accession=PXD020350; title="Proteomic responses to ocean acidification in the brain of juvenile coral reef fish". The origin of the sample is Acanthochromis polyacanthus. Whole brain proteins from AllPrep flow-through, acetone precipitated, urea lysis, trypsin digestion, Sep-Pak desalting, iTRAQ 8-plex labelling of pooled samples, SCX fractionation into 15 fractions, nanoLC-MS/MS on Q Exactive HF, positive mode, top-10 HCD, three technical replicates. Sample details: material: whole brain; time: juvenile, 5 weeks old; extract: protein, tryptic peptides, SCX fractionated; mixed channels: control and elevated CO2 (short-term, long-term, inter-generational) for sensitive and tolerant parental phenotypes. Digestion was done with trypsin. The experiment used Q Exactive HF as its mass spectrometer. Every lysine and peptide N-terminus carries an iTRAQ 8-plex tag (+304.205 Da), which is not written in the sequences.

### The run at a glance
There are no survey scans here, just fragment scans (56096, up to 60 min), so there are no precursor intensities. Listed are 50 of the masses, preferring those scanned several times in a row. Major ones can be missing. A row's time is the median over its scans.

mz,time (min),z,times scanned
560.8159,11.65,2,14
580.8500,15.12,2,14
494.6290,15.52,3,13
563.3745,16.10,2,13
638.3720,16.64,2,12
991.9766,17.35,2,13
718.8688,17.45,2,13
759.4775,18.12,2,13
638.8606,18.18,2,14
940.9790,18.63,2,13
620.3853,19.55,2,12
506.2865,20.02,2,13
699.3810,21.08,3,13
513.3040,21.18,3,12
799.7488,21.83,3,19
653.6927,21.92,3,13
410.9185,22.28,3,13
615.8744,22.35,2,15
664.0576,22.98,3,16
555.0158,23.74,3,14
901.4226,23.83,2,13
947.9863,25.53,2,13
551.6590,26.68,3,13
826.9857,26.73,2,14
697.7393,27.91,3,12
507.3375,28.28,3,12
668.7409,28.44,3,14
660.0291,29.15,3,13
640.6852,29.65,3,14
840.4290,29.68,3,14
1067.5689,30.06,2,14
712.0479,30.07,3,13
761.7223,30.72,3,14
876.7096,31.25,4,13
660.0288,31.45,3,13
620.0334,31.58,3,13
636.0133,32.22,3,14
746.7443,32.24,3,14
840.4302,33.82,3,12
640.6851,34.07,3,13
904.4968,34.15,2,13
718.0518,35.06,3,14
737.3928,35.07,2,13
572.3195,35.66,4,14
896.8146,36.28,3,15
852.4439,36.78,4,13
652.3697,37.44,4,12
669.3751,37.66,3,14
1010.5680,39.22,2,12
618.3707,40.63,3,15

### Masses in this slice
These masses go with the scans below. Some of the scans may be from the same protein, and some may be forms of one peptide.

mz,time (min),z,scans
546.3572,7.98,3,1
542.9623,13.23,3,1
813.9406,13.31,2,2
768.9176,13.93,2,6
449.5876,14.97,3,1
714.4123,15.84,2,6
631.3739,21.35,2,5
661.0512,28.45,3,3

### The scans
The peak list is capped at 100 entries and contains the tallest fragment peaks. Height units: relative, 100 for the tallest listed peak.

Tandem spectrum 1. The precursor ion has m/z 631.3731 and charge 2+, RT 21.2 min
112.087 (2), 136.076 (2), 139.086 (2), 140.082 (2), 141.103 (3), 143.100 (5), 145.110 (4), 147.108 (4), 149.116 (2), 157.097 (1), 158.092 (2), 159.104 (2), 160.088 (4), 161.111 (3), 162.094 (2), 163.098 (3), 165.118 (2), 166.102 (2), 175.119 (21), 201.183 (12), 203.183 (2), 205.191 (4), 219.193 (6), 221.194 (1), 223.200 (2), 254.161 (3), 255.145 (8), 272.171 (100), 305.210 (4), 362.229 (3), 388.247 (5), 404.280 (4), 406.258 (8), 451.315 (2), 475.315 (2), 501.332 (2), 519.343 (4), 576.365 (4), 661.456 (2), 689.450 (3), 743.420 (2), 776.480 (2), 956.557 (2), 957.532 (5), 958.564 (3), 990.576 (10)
What it could be:
* TIGISVDPR	99%
Source protein: 60S ribosomal protein L13 (A0A3Q1HDH8)
What each peak is: 175.119 is y1; 272.171 is y2; 406.258 is b1; 519.343 is b2; 576.365 is b3; 689.450 is b4; 776.480 is b5; 990.576 is b7; 158.092 is y1-17; 254.161 is y2-18; 255.145 is y2-17; 501.332 is b2-18; 661.456 is a4; 112.087 is immonium R-17; 305.210 is cleaved tag

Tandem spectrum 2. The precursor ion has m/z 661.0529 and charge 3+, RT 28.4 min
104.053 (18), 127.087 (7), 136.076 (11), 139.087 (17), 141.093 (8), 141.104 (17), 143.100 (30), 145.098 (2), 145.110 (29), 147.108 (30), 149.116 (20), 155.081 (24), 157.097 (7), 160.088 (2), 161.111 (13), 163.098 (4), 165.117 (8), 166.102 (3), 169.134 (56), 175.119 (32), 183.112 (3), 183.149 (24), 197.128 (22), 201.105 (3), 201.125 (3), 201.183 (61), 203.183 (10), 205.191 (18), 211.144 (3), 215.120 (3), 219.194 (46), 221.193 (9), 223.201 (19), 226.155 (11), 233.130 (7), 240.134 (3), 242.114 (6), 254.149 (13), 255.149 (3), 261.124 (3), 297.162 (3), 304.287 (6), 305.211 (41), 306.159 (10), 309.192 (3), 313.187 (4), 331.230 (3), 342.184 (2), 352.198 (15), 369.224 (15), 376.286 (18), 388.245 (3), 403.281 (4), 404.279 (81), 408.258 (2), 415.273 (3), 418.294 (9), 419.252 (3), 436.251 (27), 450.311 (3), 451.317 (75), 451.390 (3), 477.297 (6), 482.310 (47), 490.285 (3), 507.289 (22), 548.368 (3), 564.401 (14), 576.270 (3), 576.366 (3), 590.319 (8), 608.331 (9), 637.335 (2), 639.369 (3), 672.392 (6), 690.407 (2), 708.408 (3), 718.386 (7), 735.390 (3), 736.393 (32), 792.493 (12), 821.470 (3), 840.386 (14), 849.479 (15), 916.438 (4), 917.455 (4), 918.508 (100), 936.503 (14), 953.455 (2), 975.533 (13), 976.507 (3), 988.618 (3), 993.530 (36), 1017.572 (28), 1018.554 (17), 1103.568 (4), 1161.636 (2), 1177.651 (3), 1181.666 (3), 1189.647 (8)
What it could be:
* MATQLSGPVMPIK	99%
Source protein: 60S ribosomal protein L13 (A0A3Q1HDH8)
What each peak is: 451.317 is y1; 564.401 is y2; 331.230 is y3^2; 792.493 is y4; 988.618 is y6; 436.251 is b1; 507.289 is b2; 608.331 is b3; 736.393 is b4; 849.479 is b5; 936.503 is b6; 993.530 is b7; 1189.647 is b9; 590.319 is b3-18; 718.386 is b4-18; 976.507 is b7-17; 408.258 is a1; 242.114 is internal-SGP; 254.149 is internal-GPV; 342.184 is internal-MPI; 104.053 is immonium M; 305.211 is cleaved tag

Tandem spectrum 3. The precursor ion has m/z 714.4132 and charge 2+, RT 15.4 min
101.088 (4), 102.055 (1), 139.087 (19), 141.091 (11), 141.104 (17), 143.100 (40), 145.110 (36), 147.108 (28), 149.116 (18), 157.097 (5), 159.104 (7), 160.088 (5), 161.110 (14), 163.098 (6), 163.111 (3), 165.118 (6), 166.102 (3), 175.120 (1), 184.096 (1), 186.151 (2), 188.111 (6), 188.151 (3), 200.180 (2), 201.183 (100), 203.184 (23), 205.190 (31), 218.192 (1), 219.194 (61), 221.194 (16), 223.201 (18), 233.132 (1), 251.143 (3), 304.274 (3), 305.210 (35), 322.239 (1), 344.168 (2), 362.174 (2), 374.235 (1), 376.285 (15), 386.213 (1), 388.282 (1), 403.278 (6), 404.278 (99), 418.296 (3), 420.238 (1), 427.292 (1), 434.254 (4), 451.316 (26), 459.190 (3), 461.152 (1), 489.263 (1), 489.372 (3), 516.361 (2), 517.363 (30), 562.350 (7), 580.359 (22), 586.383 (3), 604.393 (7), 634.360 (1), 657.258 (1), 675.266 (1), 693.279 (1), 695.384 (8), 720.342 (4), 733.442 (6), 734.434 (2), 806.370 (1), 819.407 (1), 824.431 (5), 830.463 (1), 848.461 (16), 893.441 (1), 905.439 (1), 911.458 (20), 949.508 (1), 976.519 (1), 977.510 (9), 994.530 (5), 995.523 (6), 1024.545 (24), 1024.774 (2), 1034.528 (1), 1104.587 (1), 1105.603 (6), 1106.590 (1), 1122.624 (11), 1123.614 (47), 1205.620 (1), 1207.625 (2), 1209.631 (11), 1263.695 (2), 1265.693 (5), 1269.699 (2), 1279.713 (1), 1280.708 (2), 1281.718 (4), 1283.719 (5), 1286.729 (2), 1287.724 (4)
What it could be:
* VISEDEK	99%
Source protein: 60S ribosomal protein L13 (A0A3Q1HDH8)
What each peak is: 451.316 is y1; 580.359 is y2; 695.384 is y3; 824.431 is y4; 911.458 is y5; 1024.545 is y6; 404.278 is b1; 517.363 is b2; 604.393 is b3; 733.442 is b4; 848.461 is b5; 977.510 is b6; 562.350 is y2-18; 893.441 is y5-18; 586.383 is b3-18; 830.463 is b5-18; 376.285 is a1; 489.372 is a2; 949.508 is a6; 461.152 is internal-SEDE; 102.055 is immonium E; 305.210 is cleaved tag

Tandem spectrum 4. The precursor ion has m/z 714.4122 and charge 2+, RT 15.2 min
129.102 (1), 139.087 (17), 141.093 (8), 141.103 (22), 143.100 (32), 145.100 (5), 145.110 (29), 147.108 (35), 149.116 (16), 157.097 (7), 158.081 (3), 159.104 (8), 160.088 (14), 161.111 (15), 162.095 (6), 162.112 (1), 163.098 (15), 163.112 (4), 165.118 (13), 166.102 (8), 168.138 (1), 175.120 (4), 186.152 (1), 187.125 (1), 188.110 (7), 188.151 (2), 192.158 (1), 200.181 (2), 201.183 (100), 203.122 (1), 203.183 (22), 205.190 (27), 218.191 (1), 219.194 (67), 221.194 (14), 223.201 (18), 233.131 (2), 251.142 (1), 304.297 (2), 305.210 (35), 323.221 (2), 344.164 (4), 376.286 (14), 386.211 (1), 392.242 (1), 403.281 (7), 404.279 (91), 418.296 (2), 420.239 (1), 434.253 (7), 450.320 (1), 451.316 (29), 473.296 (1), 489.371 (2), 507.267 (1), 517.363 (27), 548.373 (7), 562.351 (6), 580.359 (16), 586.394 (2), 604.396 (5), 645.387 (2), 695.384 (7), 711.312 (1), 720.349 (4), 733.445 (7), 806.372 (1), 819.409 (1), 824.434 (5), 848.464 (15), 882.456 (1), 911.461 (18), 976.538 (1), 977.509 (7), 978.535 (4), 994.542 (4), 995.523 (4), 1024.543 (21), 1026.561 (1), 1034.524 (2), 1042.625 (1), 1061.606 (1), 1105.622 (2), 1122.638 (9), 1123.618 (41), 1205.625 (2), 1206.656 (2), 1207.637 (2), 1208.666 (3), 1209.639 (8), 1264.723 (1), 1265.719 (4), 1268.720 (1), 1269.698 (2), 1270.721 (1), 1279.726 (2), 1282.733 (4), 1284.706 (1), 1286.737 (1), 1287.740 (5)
Same precursor as scan 3 and at about the same time. Recurring here: scan 3's b5, b6, y1, y2, y3, y4, y5 and y6.
What it could be:
* VISEDEK	99%
Source protein: 60S ribosomal protein L13 (A0A3Q1HDH8)
What each peak is: 451.316 is y1; 580.359 is y2; 695.384 is y3; 824.434 is y4; 911.461 is y5; 1024.543 is y6; 404.279 is b1; 517.363 is b2; 604.396 is b3; 733.445 is b4; 848.464 is b5; 977.509 is b6; 562.351 is y2-18; 376.286 is a1; 489.371 is a2; 305.210 is cleaved tag

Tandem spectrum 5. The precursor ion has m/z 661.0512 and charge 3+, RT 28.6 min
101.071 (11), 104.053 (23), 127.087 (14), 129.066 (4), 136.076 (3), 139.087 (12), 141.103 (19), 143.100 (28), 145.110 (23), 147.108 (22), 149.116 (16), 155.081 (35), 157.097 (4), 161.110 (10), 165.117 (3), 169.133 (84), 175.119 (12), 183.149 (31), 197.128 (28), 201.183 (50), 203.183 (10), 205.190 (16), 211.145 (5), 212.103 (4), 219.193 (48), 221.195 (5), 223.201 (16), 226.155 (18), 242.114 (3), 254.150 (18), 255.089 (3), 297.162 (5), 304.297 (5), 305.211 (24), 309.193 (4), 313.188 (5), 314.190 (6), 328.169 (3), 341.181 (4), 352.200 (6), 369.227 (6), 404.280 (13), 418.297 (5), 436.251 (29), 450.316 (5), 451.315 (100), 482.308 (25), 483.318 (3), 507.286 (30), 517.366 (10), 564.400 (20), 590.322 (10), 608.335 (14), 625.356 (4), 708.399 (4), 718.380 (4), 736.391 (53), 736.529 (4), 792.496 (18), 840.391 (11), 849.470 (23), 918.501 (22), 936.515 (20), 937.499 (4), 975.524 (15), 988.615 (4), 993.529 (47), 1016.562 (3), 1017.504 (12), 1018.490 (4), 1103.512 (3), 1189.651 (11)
Same precursor as scan 2 and at about the same time. Shared peaks include scan 2's b5, b6, b7, b9, y1, y2, y4 and y6.
What it could be:
* MATQLSGPVMPIK	99%
Source protein: 60S ribosomal protein L13 (A0A3Q1HDH8)
What each peak is: 451.315 is y1; 564.400 is y2; 792.496 is y4; 988.615 is y6; 436.251 is b1; 507.286 is b2; 608.335 is b3; 736.391 is b4; 849.470 is b5; 936.515 is b6; 993.529 is b7; 1189.651 is b9; 590.322 is b3-18; 718.380 is b4-18; 918.501 is b6-18; 975.524 is b7-18; 708.399 is a4; 242.114 is internal-SGP; 254.150 is internal-GPV; 328.169 is internal-PVM; 341.181 is internal-SGPV; 101.071 is immonium Q; 104.053 is immonium M; 305.211 is cleaved tag

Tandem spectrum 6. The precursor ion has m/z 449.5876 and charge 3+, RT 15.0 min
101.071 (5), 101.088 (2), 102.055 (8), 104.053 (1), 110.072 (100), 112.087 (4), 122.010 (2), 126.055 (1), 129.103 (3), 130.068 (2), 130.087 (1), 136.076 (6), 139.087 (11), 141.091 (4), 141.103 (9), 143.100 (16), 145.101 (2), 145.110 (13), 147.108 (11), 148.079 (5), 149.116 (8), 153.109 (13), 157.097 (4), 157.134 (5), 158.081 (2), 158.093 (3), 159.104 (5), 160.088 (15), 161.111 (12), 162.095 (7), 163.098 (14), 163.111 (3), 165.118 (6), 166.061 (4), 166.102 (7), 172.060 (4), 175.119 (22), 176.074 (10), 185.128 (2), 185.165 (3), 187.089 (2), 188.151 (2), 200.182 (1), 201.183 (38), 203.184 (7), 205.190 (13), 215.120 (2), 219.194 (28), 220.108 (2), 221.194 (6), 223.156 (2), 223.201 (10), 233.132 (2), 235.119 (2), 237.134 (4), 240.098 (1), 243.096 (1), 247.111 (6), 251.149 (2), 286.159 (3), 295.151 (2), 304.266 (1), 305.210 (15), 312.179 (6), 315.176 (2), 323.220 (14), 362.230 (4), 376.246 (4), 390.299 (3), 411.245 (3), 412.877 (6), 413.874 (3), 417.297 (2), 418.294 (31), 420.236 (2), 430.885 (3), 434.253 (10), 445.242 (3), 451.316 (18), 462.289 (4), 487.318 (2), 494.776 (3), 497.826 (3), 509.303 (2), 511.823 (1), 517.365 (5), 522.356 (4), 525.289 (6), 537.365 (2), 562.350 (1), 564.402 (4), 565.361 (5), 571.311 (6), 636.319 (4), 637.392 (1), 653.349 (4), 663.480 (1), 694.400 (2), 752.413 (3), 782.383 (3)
What it could be:
* LFEQNVHR	99%
Source protein: NEDD8-conjugating enzyme UBC12 (A0A3Q1GQD7)
What each peak is: 175.119 is y1; 312.179 is y2; 411.245 is y3; 525.289 is y4; 653.349 is y5; 782.383 is y6; 418.294 is b1; 565.361 is b2; 694.400 is b3; 158.093 is y1-17; 295.151 is y2-17; 148.079 is y2-17^2; 636.319 is y5-17; 390.299 is a1; 537.365 is a2; 101.071 is immonium Q; 102.055 is immonium E; 110.072 is immonium H; 112.087 is immonium R-17; 305.210 is cleaved tag

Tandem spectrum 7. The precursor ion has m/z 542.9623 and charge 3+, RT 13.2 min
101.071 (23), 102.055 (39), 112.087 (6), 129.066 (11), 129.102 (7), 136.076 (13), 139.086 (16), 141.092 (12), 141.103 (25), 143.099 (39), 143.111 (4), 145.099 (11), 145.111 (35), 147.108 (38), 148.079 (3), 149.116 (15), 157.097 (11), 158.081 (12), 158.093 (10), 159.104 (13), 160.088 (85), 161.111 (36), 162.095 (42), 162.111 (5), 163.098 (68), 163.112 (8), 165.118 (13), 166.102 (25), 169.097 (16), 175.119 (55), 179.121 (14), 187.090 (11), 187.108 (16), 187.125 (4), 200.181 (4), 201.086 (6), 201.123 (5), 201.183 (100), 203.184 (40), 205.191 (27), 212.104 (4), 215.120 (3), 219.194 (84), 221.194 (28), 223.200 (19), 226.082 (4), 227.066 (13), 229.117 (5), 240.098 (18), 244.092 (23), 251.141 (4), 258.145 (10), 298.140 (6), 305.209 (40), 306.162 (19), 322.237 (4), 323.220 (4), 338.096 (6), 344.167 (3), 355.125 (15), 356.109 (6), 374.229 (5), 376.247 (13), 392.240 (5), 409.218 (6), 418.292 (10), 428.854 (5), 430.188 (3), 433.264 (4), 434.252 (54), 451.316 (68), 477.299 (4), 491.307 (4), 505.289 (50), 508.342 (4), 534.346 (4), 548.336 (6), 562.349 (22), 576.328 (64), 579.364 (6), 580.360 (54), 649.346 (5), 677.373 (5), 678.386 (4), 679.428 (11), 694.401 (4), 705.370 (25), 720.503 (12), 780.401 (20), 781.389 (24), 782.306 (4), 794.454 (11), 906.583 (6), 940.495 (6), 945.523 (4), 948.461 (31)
What it could be:
* EAAEQDVEK	99%
Source protein: 60S ribosomal protein L13 (A0A3Q1HDH8)
What each peak is: 451.316 is y1; 580.360 is y2; 679.428 is y3; 794.454 is y4; 434.252 is b1; 505.289 is b2; 576.328 is b3; 705.370 is b4; 948.461 is b6; 562.349 is y2-18; 477.299 is a2; 548.336 is a3; 677.373 is a4; 101.071 is immonium Q; 102.055 is immonium E; 305.209 is cleaved tag

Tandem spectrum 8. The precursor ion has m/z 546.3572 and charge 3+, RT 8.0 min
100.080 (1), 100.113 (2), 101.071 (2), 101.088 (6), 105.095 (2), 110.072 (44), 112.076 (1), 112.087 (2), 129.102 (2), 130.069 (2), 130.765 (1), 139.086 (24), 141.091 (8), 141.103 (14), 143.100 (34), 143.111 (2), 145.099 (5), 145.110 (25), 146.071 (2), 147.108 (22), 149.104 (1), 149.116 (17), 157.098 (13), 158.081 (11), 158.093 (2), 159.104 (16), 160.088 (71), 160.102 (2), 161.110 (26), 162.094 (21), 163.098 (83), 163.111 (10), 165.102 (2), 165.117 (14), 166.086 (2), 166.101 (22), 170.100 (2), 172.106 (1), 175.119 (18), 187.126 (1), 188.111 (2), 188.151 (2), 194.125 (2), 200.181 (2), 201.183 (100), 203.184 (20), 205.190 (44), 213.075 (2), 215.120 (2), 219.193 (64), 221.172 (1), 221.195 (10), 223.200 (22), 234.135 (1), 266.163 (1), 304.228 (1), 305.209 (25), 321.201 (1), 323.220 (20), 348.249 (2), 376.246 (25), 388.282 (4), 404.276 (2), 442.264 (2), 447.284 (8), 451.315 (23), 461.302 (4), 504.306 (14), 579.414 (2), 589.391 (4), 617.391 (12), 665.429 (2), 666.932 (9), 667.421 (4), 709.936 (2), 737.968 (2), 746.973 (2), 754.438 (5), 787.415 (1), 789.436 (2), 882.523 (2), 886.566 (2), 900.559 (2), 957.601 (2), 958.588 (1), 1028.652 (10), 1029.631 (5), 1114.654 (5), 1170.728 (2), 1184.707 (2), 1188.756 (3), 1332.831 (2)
What it could be:
* AAGIHKK	90%
Source protein: 60S ribosomal protein L13 (A0A3Q1HDH8)
What each peak is: 451.315 is y1; 376.246 is b1; 447.284 is b2; 504.306 is b3; 617.391 is b4; 754.438 is b5; 348.249 is a1; 589.391 is a4; 110.072 is immonium H; 305.209 is cleaved tag

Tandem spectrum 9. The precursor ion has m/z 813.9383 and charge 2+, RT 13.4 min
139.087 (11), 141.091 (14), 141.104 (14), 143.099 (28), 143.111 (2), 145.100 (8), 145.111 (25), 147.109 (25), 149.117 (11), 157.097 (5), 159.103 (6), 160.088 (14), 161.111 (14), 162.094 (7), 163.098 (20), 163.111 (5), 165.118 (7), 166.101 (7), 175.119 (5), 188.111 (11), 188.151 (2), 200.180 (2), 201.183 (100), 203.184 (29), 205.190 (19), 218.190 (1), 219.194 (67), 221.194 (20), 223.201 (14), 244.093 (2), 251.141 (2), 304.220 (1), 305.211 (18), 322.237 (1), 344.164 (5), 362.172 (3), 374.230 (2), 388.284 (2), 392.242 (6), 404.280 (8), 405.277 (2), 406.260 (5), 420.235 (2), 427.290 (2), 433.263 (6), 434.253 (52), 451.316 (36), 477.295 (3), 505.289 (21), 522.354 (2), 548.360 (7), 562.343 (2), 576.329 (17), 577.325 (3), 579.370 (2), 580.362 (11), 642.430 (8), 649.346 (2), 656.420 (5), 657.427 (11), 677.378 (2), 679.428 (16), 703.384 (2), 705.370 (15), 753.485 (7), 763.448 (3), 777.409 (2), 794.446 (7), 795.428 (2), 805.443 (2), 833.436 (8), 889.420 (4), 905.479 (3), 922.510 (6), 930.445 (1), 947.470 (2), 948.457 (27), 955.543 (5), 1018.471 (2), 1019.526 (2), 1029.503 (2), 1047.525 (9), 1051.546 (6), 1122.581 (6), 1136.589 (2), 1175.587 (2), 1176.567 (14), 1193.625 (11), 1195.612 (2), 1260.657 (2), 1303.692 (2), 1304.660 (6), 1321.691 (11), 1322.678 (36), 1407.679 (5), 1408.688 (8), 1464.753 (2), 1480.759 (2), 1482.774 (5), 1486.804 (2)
The same neutral mass as scan 7, in a different charge state and at about the same time. Shared peaks include scan 7's b2, b3, b4, b6, y1, y2, y3 and y4.
What it could be:
* EAAEQDVEK	99%
Source protein: 60S ribosomal protein L13 (A0A3Q1HDH8)
What each peak is: 451.316 is y1; 580.362 is y2; 679.428 is y3; 794.446 is y4; 922.510 is y5; 1051.546 is y6; 1122.581 is y7; 1193.625 is y8; 434.253 is b1; 505.289 is b2; 576.329 is b3; 705.370 is b4; 833.436 is b5; 948.457 is b6; 1047.525 is b7; 1176.567 is b8; 562.343 is y2-18; 905.479 is y5-17; 930.445 is b6-18; 1029.503 is b7-18; 406.260 is a1; 477.295 is a2; 677.378 is a4; 1019.526 is a7; 305.211 is cleaved tag

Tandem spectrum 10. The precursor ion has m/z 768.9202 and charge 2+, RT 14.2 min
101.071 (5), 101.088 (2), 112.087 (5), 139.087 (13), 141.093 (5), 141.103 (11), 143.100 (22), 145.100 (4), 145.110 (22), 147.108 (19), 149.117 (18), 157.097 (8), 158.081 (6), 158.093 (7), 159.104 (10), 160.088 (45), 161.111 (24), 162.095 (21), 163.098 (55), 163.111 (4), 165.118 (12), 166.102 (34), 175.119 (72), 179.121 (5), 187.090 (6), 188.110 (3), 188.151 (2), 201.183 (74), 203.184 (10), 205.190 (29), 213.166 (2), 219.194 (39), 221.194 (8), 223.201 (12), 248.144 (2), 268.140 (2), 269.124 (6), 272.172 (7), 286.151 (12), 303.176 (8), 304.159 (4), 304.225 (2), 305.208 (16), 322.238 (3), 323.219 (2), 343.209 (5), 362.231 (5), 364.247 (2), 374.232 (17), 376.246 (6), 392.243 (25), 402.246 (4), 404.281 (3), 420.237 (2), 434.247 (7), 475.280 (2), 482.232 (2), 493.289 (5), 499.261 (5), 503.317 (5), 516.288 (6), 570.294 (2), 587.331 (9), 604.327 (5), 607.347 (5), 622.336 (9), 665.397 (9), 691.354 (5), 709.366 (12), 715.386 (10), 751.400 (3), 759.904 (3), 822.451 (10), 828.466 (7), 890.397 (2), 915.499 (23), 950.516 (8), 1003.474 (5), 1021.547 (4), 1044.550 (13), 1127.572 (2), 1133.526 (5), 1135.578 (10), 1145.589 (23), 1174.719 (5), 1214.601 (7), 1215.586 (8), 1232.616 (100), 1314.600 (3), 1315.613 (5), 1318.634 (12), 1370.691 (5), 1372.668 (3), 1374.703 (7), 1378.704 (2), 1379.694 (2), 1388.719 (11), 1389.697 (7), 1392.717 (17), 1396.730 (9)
What it could be:
* STESLQANVQR	99%
Source protein: 60S ribosomal protein L13 (A0A3Q1HDH8)
What each peak is: 175.119 is y1; 303.176 is y2; 402.246 is y3; 516.288 is y4; 587.331 is y5; 715.386 is y6; 828.466 is y7; 915.499 is y8; 1044.550 is y9; 1145.589 is y10; 392.243 is b1; 493.289 is b2; 622.336 is b3; 709.366 is b4; 822.451 is b5; 950.516 is b6; 1021.547 is b7; 1135.578 is b8; 158.093 is y1-17; 286.151 is y2-17; 499.261 is y4-17; 570.294 is y5-17; 1127.572 is y10-18; 475.280 is b2-18; 604.327 is b3-18; 691.354 is b4-18; 364.247 is a1; 759.904 is precursor-18^2; 101.071 is immonium Q; 112.087 is immonium R-17

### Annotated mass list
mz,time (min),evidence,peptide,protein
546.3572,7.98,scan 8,AAGIHKK,60S ribosomal protein L13 (A0A3Q1HDH8)
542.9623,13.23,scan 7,EAAEQDVEK,60S ribosomal protein L13 (A0A3Q1HDH8)
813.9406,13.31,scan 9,EAAEQDVEK,60S ribosomal protein L13 (A0A3Q1HDH8)
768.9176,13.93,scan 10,STESLQANVQR,60S ribosomal protein L13 (A0A3Q1HDH8)
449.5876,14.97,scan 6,LFEQNVHR,NEDD8-conjugating enzyme UBC12 (A0A3Q1GQD7)
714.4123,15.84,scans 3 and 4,VISEDEK,60S ribosomal protein L13 (A0A3Q1HDH8)
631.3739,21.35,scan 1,TIGISVDPR,60S ribosomal protein L13 (A0A3Q1HDH8)
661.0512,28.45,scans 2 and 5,MATQLSGPVMPIK,60S ribosomal protein L13 (A0A3Q1HDH8)

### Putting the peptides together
- Scans 1, 2, 3, 4, 5, 7, 8, 9 and 10: 6 peptides of 60S ribosomal protein L13 (A0A3Q1HDH8). These scans cover residues 83-89, 93-101, 106-116, 146-158, 168-174 and 201-209 of its 211 residues.